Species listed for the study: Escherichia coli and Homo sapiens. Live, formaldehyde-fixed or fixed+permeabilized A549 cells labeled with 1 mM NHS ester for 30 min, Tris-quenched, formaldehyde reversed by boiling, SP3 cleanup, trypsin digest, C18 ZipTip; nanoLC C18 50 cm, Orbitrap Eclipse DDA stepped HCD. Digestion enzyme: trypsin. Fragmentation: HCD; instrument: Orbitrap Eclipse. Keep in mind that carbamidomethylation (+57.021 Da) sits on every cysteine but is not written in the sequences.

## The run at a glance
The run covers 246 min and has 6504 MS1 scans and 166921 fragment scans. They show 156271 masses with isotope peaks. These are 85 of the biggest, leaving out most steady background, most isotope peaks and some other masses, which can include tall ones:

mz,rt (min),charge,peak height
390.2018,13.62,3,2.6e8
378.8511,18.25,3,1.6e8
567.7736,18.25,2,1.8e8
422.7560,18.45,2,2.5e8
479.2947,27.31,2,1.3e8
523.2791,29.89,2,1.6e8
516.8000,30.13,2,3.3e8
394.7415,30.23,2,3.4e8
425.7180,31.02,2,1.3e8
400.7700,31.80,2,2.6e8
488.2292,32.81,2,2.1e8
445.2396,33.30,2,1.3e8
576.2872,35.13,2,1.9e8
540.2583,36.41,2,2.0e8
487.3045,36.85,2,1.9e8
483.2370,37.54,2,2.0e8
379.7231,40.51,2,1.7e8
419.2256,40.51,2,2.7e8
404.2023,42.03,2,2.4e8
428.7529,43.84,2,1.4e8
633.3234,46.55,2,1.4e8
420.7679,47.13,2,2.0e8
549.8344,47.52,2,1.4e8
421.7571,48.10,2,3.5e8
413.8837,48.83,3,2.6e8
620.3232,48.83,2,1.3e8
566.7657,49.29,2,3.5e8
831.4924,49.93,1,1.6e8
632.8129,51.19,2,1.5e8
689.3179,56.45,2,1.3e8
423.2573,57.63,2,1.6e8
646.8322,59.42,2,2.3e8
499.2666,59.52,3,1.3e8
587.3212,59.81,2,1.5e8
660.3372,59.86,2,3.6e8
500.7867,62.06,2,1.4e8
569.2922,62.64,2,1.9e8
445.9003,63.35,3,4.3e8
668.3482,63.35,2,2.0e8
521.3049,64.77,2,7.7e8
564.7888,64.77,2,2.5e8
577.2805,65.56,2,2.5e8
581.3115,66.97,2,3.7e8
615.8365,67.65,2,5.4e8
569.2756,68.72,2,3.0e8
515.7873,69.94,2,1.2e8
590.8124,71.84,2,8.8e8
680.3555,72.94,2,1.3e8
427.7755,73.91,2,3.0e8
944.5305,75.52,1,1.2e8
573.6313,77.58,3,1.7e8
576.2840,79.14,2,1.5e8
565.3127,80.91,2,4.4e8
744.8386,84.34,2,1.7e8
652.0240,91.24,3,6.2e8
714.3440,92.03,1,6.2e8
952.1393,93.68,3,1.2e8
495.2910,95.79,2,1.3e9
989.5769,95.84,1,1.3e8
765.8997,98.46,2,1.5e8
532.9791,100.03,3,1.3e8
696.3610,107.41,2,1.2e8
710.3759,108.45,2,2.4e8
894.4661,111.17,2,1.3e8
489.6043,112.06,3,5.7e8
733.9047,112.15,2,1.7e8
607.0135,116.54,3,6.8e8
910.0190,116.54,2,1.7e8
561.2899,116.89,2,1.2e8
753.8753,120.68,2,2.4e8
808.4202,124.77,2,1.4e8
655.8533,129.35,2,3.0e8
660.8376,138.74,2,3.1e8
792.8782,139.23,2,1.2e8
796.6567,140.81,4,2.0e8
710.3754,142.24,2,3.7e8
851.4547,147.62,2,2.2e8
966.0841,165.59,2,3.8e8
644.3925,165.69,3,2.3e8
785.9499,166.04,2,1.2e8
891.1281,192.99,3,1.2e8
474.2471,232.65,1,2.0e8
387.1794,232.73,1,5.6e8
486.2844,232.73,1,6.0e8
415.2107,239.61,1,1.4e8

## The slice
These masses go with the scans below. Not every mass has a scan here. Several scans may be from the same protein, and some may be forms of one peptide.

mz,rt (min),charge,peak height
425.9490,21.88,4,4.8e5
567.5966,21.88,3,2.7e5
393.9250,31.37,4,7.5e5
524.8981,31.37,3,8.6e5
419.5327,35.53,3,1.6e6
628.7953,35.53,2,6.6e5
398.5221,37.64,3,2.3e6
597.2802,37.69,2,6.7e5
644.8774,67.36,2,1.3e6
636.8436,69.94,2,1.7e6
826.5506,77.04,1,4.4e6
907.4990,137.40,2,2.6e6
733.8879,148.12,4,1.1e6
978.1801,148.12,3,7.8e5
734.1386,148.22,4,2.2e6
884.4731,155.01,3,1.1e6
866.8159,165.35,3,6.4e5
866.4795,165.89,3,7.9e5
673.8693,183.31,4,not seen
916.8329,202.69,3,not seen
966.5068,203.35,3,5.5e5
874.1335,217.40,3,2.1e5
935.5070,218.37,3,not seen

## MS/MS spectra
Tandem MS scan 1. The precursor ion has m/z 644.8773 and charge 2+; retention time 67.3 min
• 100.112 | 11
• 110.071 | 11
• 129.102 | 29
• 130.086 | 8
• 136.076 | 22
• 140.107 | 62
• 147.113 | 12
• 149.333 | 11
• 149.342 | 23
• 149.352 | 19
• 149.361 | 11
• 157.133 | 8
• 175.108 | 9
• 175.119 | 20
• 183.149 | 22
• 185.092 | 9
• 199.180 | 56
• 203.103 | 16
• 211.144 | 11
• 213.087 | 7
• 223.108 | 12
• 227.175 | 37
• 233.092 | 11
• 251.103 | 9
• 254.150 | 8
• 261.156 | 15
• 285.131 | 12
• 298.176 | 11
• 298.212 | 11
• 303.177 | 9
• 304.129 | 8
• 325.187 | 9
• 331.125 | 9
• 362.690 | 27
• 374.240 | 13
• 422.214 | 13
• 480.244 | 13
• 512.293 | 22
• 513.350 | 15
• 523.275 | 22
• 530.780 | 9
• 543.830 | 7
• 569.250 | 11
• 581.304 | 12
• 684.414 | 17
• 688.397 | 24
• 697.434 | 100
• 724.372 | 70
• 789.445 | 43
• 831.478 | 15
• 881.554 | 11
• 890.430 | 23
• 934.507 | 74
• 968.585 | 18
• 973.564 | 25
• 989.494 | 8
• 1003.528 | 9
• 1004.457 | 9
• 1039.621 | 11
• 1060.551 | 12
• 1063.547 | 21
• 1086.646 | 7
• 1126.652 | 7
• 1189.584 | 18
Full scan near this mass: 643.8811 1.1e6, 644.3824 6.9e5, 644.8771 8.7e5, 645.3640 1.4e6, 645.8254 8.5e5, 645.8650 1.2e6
Fragment assignments:
129.10	y1-H2O
130.09	y1-NH3
147.11	y1
175.11	a2
185.09	b2-H2O
203.10	b2
261.16	y2
298.18	b3-H2O
374.24	y3
543.83	y10++
688.40	y7
789.45	y8
973.56	y9
1086.65	y10
Possible identities:
1. TTIK[+56.0262]TGASVLNK (90%)
From: ATP-dependent RNA helicase DDX1 (DDX1, Q92499)

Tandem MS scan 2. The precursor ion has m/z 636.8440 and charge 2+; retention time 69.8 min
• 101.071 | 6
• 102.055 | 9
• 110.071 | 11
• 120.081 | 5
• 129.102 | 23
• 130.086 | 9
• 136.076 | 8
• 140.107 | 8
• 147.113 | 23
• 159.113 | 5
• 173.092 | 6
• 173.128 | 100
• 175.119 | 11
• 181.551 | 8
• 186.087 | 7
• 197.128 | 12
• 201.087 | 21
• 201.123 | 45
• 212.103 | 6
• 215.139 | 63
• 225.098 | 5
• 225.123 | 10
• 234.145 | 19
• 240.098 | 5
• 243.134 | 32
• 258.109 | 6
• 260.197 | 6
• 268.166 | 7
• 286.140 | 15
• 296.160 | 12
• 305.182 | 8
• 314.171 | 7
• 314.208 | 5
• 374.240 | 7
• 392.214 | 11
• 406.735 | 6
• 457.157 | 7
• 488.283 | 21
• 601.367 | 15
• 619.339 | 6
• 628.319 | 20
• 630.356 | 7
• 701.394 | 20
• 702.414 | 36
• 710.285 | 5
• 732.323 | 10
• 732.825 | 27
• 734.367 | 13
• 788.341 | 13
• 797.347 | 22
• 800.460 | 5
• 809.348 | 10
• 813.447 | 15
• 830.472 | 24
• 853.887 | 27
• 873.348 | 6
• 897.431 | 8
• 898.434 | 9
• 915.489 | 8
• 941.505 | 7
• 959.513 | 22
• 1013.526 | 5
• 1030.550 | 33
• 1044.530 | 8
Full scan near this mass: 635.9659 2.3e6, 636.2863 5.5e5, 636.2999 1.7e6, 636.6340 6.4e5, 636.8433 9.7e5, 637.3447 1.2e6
Fragment assignments:
101.07	immonium Q
102.06	a1
129.10	y1-H2O
130.09	y1-NH3
147.11	y1
173.09	AE-CO internal
201.09	AE internal
215.14	a2
225.12	b2-H2O
240.10	EQ-H2O internal
243.13	b2
258.11	EQ internal
260.20	y2
296.16	b3-H2O
314.17	b3
374.24	y3
406.74	y7-H2O++
488.28	y4
601.37	y5
702.41	y6
813.45	y7-NH3
830.47	y7
941.51	y8-H2O
959.51	y8
1013.53	y9-NH3
1030.55	y9
Possible identities:
1. ELAEQTLNNIK (99%)
From: ATP-dependent RNA helicase DDX1 (DDX1, Q92499)

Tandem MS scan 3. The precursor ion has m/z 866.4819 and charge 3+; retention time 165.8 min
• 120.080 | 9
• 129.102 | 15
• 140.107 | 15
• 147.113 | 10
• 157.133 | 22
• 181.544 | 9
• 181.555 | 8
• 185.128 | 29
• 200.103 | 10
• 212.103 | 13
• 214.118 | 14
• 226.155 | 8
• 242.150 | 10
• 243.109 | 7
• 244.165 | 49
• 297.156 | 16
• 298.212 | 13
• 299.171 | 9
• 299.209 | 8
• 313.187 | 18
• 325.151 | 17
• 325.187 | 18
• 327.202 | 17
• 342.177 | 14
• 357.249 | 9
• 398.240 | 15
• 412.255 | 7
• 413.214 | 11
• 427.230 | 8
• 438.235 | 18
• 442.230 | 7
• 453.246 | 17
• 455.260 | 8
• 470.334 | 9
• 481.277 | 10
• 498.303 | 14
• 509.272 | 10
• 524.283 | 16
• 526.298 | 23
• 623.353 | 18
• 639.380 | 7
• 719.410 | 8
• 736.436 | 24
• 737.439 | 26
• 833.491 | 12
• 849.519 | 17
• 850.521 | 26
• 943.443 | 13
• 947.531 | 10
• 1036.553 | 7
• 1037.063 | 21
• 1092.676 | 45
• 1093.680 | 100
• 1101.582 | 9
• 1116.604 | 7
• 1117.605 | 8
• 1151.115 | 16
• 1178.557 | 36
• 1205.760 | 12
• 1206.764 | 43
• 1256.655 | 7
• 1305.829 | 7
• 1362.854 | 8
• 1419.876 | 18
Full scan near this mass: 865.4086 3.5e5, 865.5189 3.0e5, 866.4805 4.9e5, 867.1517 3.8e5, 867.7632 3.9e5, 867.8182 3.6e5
Fragment assignments:
120.08	immonium F
129.10	y1-H2O
147.11	y1
157.13	a2
185.13	b2
298.21	b3
833.49	y6
947.53	y7
1036.55	y17++
Possible identities:
1. ALIVEPSRELAEQTLNNIK[+56.0262]QFK (30%)
From: ATP-dependent RNA helicase DDX1 (DDX1, Q92499), if the peptide is right

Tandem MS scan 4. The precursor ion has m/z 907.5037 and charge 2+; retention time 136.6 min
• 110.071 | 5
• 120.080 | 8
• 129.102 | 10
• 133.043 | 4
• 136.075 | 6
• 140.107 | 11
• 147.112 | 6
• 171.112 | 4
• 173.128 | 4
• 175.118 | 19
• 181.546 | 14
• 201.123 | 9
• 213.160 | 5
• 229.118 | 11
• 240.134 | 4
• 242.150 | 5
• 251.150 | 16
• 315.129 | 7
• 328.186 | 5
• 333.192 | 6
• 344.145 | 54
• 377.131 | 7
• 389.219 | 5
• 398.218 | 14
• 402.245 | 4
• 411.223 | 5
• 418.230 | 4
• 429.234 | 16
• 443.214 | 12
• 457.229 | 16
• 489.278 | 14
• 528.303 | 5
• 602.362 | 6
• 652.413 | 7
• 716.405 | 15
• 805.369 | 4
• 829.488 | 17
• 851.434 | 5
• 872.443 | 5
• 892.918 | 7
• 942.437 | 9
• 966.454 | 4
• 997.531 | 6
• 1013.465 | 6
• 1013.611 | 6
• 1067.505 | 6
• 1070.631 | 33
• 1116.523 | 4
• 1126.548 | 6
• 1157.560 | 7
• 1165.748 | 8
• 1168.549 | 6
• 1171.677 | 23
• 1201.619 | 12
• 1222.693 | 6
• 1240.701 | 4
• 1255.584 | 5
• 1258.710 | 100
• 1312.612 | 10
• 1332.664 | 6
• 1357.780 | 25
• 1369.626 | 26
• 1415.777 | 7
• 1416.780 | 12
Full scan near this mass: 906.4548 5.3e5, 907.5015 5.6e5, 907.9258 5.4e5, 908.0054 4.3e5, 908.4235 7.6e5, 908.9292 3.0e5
Fragment assignments:
175.12	y1
201.12	a2
213.16	LV internal
229.12	b2
242.15	GK[+56.0262] internal
328.19	DLV internal
344.15	b3
402.25	y3
429.23	a4
443.21	DDLV internal
457.23	b4
489.28	y4
602.36	y5
716.41	y6
829.49	y7
1013.61	y8
1070.63	y9
1171.68	y10
1240.70	y11-H2O
1258.71	y11
1357.78	y12
Possible identities:
1. LDDLVSTGK[+56.0262]LNLSQVR (90%)
From: ATP-dependent RNA helicase DDX1 (DDX1, Q92499)

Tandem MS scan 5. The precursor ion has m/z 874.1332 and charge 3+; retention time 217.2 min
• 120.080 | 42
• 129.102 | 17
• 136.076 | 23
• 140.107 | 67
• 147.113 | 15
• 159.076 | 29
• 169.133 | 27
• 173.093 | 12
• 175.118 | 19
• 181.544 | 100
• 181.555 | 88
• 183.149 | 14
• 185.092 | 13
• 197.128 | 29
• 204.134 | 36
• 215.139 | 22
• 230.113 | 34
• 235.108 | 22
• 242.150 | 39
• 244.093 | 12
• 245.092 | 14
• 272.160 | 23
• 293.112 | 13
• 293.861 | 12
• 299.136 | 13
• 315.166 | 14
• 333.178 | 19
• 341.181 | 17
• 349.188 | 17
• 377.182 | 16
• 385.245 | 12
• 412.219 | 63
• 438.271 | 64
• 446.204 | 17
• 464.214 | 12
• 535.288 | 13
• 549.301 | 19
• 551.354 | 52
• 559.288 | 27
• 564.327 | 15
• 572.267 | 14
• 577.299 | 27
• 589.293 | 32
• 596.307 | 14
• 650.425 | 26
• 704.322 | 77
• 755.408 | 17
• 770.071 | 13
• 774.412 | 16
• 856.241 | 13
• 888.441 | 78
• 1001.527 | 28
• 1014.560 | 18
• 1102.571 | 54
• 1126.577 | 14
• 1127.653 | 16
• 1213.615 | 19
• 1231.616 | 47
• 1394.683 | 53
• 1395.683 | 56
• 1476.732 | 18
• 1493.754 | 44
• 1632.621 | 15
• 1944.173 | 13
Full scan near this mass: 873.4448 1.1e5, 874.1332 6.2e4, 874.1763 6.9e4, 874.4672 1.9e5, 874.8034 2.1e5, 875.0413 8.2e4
Fragment assignments:
120.08	immonium F
129.10	y1-H2O
136.08	immonium Y
147.11	y1
159.08	b2
169.13	PV-CO internal
197.13	PV internal
204.13	y2
215.14	TL internal
230.11	b3
235.11	FS internal
242.15	IQ internal
244.09	DQ internal
293.11	YE internal
315.17	y3-H2O
333.18	y3
349.19	a4
377.18	b4
438.27	PVIQ internal
446.20	b5-H2O
464.21	b5
549.30	a6
551.35	PVIQI internal
559.29	b6-H2O
572.27	y5-NH3
577.30	b6
589.29	y5
650.43	PVIQIV internal
704.32	y6
755.41	b8-H2O
888.44	y7
1001.53	y8
1014.56	b10
1102.57	y9
1127.65	b11
1213.62	y10-H2O
1231.62	y10
1394.68	y11
1395.68	y11 13C
1476.73	y12-NH3
1493.75	y12
Possible identities:
1. TGAFSIPVIQIVYETLK[+56.0262]DQQEGK (90%)
From: ATP-dependent RNA helicase DDX1 (DDX1, Q92499)

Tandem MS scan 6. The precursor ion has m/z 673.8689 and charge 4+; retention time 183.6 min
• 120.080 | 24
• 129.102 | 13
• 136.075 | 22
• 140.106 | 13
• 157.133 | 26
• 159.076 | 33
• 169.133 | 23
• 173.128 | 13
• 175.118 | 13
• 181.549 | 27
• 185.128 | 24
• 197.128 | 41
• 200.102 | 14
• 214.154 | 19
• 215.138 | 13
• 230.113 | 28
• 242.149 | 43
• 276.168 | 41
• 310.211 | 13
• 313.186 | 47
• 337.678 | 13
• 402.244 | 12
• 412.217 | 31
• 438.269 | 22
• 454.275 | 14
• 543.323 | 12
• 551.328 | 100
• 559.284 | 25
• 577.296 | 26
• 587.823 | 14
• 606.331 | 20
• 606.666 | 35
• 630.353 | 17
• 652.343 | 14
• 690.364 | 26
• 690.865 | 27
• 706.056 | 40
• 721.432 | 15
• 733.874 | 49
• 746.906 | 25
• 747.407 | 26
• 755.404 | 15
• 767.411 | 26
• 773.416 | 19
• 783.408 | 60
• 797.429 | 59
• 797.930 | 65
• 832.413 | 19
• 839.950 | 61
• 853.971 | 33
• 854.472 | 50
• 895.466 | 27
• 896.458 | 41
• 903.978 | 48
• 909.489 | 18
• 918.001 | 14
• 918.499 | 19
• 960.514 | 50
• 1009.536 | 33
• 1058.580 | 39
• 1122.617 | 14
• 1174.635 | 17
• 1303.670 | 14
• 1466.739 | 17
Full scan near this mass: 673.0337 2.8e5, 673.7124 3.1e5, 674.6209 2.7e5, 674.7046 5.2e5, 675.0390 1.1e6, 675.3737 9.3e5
Against scan 5, this peptide measures about 72.07 Da heavier. Shared peaks include scan 5's b2, b3 and b6. Shifted by that mass: that scan's y7 to 960.51 (y8 here), y9 to 1174.64 (y10 here), y10 to 1303.67 (y11 here), y11 to 1466.74 (y12 here).
Fragment assignments:
120.08	immonium F
129.10	y1-H2O
136.08	immonium Y
159.08	b2
230.11	b3
310.21	IPV internal
438.27	PVIQ internal
559.28	b6-H2O
577.30	b6
587.82	y10++
652.34	y11++
706.06	y18+++
733.87	y12++
755.40	b8-H2O
773.42	b8
783.41	y13++
832.41	y7
839.95	y14++
895.47	y15-NH3++
903.98	y15++
960.51	y8
1058.58	y18++
1174.64	y10
1303.67	y11
1466.74	y12
Possible identities:
1. TGAFSIPVIQIVYETLKDQQEGKK (99%)
From: ATP-dependent RNA helicase DDX1 (DDX1, Q92499)
Probably co-isolated: LAQLTLEQILEHLDNLR, 3+, precursor 673.71. Ions: y1 175.12, b2 185.13, b3 313.19, y3 402.24, y5 630.35, y6 767.41, y7 896.46, y8 1009.54, y9 1122.62

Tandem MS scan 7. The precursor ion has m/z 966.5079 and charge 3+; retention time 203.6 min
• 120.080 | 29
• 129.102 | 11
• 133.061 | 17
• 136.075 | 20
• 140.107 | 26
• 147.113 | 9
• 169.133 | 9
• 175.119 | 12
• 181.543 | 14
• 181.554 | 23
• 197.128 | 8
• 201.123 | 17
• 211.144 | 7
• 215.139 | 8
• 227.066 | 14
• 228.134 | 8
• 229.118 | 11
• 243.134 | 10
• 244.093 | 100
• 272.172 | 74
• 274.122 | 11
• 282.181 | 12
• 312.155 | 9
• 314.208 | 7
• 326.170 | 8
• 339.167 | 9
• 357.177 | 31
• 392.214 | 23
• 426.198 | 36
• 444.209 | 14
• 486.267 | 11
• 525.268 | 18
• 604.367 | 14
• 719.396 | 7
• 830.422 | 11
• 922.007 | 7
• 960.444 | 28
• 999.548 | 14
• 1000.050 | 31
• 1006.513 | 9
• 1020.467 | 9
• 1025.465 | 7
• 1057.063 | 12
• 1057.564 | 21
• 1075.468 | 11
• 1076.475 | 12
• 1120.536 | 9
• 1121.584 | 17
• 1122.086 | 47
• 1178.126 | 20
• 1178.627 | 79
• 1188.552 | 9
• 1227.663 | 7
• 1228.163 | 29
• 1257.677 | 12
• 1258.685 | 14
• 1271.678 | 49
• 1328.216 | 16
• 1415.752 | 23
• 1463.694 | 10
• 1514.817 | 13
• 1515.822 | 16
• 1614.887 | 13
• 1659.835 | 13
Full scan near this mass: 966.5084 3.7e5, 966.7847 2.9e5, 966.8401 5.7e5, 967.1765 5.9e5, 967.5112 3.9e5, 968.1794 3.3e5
Fragment assignments:
129.10	y1-H2O
147.11	y1
227.07	b2-NH3
244.09	b2
339.17	b3-H2O
357.18	b3
392.21	y4
426.20	b4-H2O
444.21	b4
525.27	b5-H2O
604.37	y6
719.40	y7
999.55	y20++
1000.05	y20++ 13C
1057.06	y21++
1057.56	y21++ 13C
1121.58	y22++
1178.13	y23++
1227.66	y24++
1257.68	y12
1258.69	y12 13C
1415.75	y14
1514.82	y15
1515.82	y15 13C
Possible identities:
1. DQLSVLEN[+0.9840]GVDIVVGTPGRLDDLVSTGK (90%)
From: ATP-dependent RNA helicase DDX1 (DDX1, Q92499)

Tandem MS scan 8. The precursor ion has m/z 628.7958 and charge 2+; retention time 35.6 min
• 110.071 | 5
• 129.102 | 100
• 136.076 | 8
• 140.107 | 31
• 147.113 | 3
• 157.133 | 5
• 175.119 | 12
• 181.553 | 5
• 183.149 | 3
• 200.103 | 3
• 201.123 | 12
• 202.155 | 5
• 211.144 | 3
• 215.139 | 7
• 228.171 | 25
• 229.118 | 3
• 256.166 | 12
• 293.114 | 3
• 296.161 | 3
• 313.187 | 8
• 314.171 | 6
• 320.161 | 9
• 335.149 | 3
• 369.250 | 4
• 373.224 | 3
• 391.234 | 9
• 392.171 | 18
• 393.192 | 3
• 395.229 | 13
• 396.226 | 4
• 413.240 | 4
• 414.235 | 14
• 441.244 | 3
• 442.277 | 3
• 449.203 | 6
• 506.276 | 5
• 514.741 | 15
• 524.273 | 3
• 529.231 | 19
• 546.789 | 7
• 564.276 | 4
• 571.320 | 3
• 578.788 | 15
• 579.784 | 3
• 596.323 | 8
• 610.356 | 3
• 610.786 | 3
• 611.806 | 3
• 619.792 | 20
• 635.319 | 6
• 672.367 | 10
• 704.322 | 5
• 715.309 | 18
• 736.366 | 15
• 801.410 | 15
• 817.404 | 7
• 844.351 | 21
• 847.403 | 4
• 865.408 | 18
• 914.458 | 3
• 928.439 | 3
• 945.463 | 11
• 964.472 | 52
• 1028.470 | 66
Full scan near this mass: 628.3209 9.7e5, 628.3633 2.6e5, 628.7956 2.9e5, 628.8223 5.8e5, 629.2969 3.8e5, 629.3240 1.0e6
Fragment assignments:
110.07	immonium H
175.12	y1
201.12	a2
229.12	b2
335.15	y2
392.17	y3
395.23	b3-H2O
413.24	b3
514.74	y7++
524.27	b4-H2O
529.23	y4
564.28	y8++
619.79	parent-H2O++
715.31	y5
844.35	y6
847.40	b6-H2O
1028.47	y7
Possible identities:
1. EVK[+56.0262]EWHGCR (90%)
From: ATP-dependent RNA helicase DDX1 (DDX1, Q92499)

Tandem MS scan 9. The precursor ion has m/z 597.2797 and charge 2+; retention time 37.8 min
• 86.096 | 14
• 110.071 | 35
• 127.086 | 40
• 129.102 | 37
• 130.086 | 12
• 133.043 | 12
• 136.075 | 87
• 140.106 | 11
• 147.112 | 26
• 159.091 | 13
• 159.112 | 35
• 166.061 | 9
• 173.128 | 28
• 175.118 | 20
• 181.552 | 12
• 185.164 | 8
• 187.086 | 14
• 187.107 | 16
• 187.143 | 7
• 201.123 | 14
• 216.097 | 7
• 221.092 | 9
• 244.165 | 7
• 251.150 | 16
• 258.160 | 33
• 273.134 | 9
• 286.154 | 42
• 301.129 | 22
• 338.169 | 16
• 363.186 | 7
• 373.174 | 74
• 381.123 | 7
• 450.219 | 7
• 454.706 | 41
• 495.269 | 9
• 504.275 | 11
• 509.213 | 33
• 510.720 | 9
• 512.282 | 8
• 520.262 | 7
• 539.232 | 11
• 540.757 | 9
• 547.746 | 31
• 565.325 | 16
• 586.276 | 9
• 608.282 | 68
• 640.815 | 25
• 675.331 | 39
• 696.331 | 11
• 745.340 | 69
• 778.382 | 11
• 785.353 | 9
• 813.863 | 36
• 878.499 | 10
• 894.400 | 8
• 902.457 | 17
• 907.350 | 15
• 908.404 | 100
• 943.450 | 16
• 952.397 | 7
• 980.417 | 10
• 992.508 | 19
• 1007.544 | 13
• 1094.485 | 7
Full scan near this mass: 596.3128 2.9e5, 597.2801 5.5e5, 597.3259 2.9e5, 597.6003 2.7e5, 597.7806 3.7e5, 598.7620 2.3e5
Fragment assignments:
110.07	immonium H
133.04	immonium C(cam)
136.08	immonium Y
159.09	immonium W
175.12	y1
258.16	a2
273.13	YH-CO internal
286.15	b2
301.13	YH internal
373.17	y6++
454.71	y7++
509.21	y4
539.23	y8-NH3++
547.75	y8++
586.28	b4
608.28	y5
745.34	y6
908.40	y7
1094.49	y8
Possible identities:
1. VWYHVCSSR (99%)
From: ATP-dependent RNA helicase DDX1 (DDX1, Q92499)

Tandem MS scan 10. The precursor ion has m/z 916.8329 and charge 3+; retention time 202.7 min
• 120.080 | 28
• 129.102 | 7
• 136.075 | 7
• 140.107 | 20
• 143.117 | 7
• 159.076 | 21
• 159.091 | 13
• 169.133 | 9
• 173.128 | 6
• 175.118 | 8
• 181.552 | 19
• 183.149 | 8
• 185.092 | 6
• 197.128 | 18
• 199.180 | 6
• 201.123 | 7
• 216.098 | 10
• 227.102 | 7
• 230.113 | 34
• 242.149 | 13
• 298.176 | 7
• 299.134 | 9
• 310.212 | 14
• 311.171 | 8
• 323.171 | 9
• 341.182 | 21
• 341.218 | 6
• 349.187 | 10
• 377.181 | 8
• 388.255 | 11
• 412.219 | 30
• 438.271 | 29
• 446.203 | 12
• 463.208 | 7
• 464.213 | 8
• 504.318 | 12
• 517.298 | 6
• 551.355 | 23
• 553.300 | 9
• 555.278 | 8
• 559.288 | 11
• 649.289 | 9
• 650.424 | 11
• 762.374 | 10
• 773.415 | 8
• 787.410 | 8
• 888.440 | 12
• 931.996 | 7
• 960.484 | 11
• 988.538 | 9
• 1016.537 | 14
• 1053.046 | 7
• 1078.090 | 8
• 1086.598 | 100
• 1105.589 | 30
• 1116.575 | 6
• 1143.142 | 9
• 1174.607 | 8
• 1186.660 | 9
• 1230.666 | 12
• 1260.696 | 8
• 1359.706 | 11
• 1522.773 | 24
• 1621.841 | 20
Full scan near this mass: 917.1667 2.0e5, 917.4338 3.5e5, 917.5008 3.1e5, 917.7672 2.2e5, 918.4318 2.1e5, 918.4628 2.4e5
Compared with scan 6, the neutral mass is about 56.03 Da heavier. Recurring here: scan 6's b2, b3 and b8. Moved by the same mass: that scan's y7 to 888.44, y8 to 1016.54, y10 to 1230.67, y11 to 1359.71, y12 to 1522.77.
Fragment assignments:
120.08	immonium F
129.10	y1-H2O
136.08	immonium Y
159.08	b2
169.13	PV-CO internal
173.13	SI-CO internal
197.13	PV internal
201.12	SI internal
230.11	b3
242.15	IQ internal
298.18	SIP internal
310.21	IPV internal
341.22	VIQ internal
349.19	a4
377.18	b4
388.26	y3
438.27	PVIQ internal
446.20	b5-H2O
464.21	b5
517.30	y4
551.36	PVIQI internal
559.29	b6-H2O
650.42	PVIQIV internal
773.42	b8
888.44	y7
932.00	y15++
988.54	b18++
1016.54	y8
1078.09	y18-NH3++
1086.60	y18++
1143.14	y19++
1186.66	y20++
1230.67	y10
1359.71	y11
1522.77	y12
1621.84	y13
Possible identities:
1. TGAFSIPVIQIVYETLKDQQEGK[+56.0262]K (90%)
From: ATP-dependent RNA helicase DDX1 (DDX1, Q92499)

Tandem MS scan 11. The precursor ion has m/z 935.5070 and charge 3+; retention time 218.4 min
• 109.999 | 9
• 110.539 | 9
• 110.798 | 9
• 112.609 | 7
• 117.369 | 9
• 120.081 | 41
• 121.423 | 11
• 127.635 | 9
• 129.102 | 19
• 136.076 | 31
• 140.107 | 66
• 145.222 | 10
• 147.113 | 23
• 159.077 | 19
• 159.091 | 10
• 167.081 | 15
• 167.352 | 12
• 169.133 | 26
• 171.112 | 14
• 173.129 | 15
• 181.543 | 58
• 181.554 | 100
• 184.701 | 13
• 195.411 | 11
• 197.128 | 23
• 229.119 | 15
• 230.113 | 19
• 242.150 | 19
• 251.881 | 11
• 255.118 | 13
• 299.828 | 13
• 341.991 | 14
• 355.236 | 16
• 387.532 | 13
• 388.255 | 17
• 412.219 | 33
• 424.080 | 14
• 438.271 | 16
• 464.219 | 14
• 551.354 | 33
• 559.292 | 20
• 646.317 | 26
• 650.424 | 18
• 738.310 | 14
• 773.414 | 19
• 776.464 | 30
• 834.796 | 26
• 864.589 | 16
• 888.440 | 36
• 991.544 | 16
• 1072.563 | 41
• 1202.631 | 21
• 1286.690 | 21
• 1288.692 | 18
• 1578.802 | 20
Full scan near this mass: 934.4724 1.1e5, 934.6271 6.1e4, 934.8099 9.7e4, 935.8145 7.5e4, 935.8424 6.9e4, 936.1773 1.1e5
Fragment assignments:
120.08	immonium F
129.10	y1-H2O
136.08	immonium Y
147.11	y1
159.08	b2
230.11	b3
355.24	IQI internal
388.26	y3
438.27	PVIQ internal
464.22	b5
551.35	PVIQI internal
559.29	b6-H2O
650.42	PVIQIV internal
773.41	b8
888.44	y7
1072.56	y8
1286.69	y10
1578.80	y12
Possible identities:
1. TGAFSIPVIQIVYETLK[+56.0262]DQQEGK[+56.0262]K (40%)
From: ATP-dependent RNA helicase DDX1 (DDX1, Q92499), if the peptide is right

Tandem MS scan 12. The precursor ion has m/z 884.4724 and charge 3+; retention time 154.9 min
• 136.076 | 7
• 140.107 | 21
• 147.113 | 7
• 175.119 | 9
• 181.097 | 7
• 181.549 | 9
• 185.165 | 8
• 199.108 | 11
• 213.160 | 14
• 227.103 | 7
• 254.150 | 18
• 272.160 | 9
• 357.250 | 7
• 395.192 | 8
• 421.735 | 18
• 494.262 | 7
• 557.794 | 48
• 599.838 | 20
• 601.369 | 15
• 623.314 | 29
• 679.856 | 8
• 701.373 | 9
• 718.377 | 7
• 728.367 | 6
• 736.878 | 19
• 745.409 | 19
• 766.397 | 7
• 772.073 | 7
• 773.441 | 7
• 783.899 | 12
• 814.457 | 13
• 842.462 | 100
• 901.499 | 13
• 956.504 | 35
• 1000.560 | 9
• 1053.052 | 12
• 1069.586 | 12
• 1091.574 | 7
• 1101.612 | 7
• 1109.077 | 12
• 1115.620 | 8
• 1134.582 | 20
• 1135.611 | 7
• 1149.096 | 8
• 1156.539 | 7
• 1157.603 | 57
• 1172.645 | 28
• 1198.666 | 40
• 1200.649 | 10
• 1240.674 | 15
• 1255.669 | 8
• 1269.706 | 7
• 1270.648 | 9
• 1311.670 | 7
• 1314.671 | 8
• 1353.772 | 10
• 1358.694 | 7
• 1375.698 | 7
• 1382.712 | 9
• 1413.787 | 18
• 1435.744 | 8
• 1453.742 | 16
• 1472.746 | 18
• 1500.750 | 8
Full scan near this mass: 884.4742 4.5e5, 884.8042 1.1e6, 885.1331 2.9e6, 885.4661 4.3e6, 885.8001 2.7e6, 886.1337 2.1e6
Fragment assignments:
136.08	immonium Y
147.11	y1
599.84	y11++
718.38	b15-H2O++
773.44	y7
901.50	y8
1000.56	y9
1101.61	y10
1156.54	b12
1198.67	y11
1269.71	y12
1382.71	b14
1435.74	b15-H2O
1453.74	b15
Possible identities:
1. AAGGGSYK[+56.0262]GHVDILAPTVQELAALEK (30%)
From: ATP-dependent RNA helicase DDX1 (DDX1, Q92499), if the peptide is right

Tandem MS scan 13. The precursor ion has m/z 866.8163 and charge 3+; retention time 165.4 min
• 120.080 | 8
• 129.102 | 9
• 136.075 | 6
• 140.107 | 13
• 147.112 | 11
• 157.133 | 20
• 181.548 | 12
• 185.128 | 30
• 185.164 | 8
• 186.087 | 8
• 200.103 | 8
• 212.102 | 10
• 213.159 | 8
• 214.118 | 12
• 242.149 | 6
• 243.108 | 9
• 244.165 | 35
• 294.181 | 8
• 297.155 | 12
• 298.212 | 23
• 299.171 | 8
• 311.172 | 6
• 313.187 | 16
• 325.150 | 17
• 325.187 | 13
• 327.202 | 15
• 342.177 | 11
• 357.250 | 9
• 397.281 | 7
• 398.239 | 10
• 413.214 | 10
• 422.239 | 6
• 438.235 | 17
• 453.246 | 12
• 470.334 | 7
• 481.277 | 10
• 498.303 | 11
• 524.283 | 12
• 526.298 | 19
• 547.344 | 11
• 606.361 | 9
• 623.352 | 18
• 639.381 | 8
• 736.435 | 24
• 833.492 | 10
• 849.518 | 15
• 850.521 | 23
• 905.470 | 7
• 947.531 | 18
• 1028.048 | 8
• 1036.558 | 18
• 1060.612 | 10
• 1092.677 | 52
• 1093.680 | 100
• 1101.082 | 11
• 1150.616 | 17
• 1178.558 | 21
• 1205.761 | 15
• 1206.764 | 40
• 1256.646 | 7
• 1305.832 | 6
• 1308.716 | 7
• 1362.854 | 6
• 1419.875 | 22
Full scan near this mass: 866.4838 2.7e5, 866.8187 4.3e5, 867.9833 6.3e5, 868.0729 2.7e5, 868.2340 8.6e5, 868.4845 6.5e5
Fragment assignments:
120.08	immonium F
129.10	y1-H2O
147.11	y1
157.13	a2
185.13	b2
294.18	y2
298.21	b3
342.18	LNN internal
397.28	b4
422.24	y3
526.30	NNIK[+56.0262] internal
606.36	y4
833.49	y6
947.53	y7
1028.05	y17-NH3++
1036.56	y17++
1060.61	y8
1101.08	y18++
1150.62	y19++
1308.72	b12
Possible identities:
1. ALIVEPSRELAEQTLNNIK[+56.0262]QFK isolated at M+1 (90%)
From: ATP-dependent RNA helicase DDX1 (DDX1, Q92499)

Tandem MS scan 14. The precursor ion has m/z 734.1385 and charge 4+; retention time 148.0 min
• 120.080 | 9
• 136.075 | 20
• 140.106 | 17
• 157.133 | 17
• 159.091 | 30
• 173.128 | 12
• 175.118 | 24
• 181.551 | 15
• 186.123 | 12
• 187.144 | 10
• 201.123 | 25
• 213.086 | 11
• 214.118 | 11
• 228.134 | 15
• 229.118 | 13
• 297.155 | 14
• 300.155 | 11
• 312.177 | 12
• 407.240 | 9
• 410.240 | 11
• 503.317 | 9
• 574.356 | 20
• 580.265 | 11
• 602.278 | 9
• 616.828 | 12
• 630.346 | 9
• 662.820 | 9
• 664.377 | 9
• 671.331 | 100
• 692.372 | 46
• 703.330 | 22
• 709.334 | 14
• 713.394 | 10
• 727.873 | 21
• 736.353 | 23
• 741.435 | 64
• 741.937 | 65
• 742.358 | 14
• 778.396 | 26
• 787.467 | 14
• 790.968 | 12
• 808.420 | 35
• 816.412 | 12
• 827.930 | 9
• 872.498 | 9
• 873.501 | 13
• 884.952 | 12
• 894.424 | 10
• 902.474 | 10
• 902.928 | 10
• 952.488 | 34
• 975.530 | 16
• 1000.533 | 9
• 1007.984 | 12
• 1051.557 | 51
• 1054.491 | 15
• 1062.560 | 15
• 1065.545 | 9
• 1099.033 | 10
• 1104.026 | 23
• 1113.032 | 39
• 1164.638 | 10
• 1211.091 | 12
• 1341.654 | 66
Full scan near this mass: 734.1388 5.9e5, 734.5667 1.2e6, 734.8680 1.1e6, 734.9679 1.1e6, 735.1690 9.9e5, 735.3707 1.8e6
Fragment assignments:
136.08	immonium Y
175.12	y1
297.16	b6++
312.18	y2
407.24	IHGV internal
662.82	y10-NH3++
664.38	a7
671.33	y10++
692.37	b7
727.87	y11++
778.40	y12++
816.41	y6
827.93	y13++
884.95	y14++
952.49	b9
1000.53	y7
1051.56	b10
1164.64	b11
1341.65	y10
Possible identities:
1. GIDIHGVPYVINVTLPDEK[+56.0262]QNYVHR isolated at M+1 (90%)
From: ATP-dependent RNA helicase DDX1 (DDX1, Q92499)

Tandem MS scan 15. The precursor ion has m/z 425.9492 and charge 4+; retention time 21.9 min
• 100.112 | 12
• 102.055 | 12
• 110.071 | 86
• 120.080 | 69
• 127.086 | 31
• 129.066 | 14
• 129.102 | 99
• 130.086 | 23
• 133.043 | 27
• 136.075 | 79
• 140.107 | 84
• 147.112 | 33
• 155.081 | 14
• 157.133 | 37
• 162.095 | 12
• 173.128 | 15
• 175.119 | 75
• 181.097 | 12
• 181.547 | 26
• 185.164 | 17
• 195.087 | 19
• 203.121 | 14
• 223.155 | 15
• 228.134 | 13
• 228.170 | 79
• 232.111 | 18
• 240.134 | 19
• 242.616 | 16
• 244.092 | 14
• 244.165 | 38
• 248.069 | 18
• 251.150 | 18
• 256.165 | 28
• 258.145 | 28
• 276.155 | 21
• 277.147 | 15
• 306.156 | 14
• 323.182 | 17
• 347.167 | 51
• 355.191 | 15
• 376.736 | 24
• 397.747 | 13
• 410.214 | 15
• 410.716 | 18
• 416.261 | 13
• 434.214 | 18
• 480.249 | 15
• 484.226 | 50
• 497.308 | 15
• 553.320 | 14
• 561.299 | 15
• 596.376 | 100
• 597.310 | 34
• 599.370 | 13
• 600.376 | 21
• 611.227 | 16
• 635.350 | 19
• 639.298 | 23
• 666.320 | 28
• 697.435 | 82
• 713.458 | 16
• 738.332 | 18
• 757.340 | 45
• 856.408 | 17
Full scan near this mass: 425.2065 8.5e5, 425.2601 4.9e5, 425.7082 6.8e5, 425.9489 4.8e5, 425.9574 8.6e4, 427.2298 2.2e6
Fragment assignments:
110.07	immonium H
120.08	immonium F
133.04	immonium C(cam)
162.10	b3++
175.12	y1
242.62	y4++
306.16	b3-NH3
323.18	b3
347.17	y3
434.21	b4-NH3
484.23	y4
597.31	y5
757.34	y6
856.41	y7
Possible identities:
1. KGHQFSCVCLHGDR (99%)
From: ATP-dependent RNA helicase DDX1 (DDX1, Q92499)

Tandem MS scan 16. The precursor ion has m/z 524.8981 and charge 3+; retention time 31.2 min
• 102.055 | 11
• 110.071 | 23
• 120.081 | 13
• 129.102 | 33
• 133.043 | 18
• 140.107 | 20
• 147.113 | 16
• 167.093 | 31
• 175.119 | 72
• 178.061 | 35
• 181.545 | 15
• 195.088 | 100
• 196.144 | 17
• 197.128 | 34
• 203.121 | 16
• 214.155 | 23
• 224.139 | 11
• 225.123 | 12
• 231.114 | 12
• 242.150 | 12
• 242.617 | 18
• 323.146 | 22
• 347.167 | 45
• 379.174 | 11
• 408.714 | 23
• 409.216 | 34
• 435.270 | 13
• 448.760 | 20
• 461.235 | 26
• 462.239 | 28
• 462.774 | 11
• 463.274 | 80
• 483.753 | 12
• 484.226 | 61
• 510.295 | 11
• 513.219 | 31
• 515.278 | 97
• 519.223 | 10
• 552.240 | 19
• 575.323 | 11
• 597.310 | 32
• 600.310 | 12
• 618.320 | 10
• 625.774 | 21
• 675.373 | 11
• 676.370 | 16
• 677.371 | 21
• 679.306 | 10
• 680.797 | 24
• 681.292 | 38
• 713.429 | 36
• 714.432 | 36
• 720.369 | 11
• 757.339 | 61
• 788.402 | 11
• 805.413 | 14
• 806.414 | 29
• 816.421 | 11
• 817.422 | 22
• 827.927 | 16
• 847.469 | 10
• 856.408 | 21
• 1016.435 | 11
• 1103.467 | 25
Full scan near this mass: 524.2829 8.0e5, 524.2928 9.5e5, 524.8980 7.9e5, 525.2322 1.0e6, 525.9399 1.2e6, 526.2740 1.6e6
Against scan 15, the neutral mass is about 128.10 Da lighter. The peaks in common include that scan's y1, y3, y4, y4++, y5, y6 and y7. Moved by the same mass: that scan's b3 to 195.09 (b2 here).
Fragment assignments:
110.07	immonium H
120.08	immonium F
133.04	immonium C(cam)
167.09	a2
175.12	y1
195.09	b2
242.62	y4++
323.15	b3
347.17	y3
379.17	y6++
484.23	y4
519.22	parent-NH3+++
552.24	y9++
597.31	y5
625.77	y10++
680.80	y11-H2O++
681.29	y11-NH3++
757.34	y6
856.41	y7
1016.44	y8
1103.47	y9
Possible identities:
1. GHQFSCVCLHGDR (99%)
From: ATP-dependent RNA helicase DDX1 (DDX1, Q92499)

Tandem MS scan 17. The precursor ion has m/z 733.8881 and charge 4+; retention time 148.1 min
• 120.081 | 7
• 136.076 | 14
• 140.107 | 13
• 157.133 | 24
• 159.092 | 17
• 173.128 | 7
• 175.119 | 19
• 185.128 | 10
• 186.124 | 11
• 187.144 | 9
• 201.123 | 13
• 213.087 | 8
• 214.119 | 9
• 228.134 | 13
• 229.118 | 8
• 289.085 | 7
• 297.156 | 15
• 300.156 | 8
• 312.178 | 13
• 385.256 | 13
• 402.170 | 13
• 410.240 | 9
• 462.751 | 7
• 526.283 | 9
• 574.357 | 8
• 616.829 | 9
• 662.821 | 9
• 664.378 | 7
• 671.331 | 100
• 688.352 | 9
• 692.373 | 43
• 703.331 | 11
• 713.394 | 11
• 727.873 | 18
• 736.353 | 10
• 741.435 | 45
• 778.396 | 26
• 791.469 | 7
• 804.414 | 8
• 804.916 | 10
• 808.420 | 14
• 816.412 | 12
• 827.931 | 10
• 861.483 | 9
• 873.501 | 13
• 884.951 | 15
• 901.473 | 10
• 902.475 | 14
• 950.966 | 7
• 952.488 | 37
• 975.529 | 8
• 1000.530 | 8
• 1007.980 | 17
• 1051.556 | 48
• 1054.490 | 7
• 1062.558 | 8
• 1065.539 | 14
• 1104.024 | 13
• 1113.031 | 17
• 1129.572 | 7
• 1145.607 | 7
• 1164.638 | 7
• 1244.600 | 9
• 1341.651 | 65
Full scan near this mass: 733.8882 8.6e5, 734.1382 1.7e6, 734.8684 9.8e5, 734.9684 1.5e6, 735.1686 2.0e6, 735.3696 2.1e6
Fragment assignments:
136.08	immonium Y
173.13	VT-CO internal
175.12	y1
186.12	NV-CO internal
201.12	VT internal
213.09	PD internal
214.12	NV internal
228.13	IN internal
229.12	ID internal
297.16	b6++
312.18	y2
526.28	b10++
662.82	y10-NH3++
664.38	a7
671.33	y10++
688.35	y5
692.37	b7
727.87	y11++
778.40	y12++
816.41	y6
827.93	y13++
884.95	y14++
952.49	b9
1000.53	y7
1051.56	b10
1129.57	y8
1164.64	b11
1244.60	y9
1341.65	y10
Possible identities:
1. GIDIHGVPYVINVTLPDEK[+56.0262]QNYVHR (90%)
From: ATP-dependent RNA helicase DDX1 (DDX1, Q92499)

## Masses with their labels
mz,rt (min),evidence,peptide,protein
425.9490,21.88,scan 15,KGHQFSCVCLHGDR,DDX1
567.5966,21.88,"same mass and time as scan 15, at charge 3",KGHQFSCVCLHGDR,DDX1
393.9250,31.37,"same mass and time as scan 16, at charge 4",GHQFSCVCLHGDR,DDX1
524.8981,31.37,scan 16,GHQFSCVCLHGDR,DDX1
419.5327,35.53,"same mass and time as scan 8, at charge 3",EVK[+56.0262]EWHGCR,DDX1
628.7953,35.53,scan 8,EVK[+56.0262]EWHGCR,DDX1
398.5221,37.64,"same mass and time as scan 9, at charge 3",VWYHVCSSR,DDX1
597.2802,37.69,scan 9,VWYHVCSSR,DDX1
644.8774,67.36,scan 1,TTIK[+56.0262]TGASVLNK,DDX1
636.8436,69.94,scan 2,ELAEQTLNNIK,DDX1
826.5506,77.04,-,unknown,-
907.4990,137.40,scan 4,LDDLVSTGK[+56.0262]LNLSQVR,DDX1
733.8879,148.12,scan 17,GIDIHGVPYVINVTLPDEK[+56.0262]QNYVHR,DDX1
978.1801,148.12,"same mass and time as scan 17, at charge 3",GIDIHGVPYVINVTLPDEK[+56.0262]QNYVHR,DDX1
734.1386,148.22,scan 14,GIDIHGVPYVINVTLPDEK[+56.0262]QNYVHR isolated at M+1,DDX1
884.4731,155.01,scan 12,AAGGGSYK[+56.0262]GHVDILAPTVQELAALEK (only a guess),"DDX1, if the peptide is right"
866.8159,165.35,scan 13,ALIVEPSRELAEQTLNNIK[+56.0262]QFK isolated at M+1,DDX1
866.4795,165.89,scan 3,ALIVEPSRELAEQTLNNIK[+56.0262]QFK (only a guess),"DDX1, if the peptide is right"
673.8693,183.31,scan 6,TGAFSIPVIQIVYETLKDQQEGKK,DDX1
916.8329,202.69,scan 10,TGAFSIPVIQIVYETLKDQQEGK[+56.0262]K,DDX1
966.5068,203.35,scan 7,DQLSVLEN[+0.9840]GVDIVVGTPGRLDDLVSTGK,DDX1
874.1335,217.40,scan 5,TGAFSIPVIQIVYETLK[+56.0262]DQQEGK,DDX1
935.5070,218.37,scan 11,TGAFSIPVIQIVYETLK[+56.0262]DQQEGK[+56.0262]K (only a guess),"DDX1, if the peptide is right"

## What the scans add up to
- Scans 1, 2, 4, 5, 6, 7, 8, 9, 10, 13, 14, 15, 16 and 17: 12 peptides of ATP-dependent RNA helicase DDX1 (DDX1, Q92499). These scans cover residues 53-76, 79-90, 115-123, 289-310, 331-365, 536-549, 578-602 and 626-634 of its 740 residues. Scans 3, 11 and 12 may belong here too.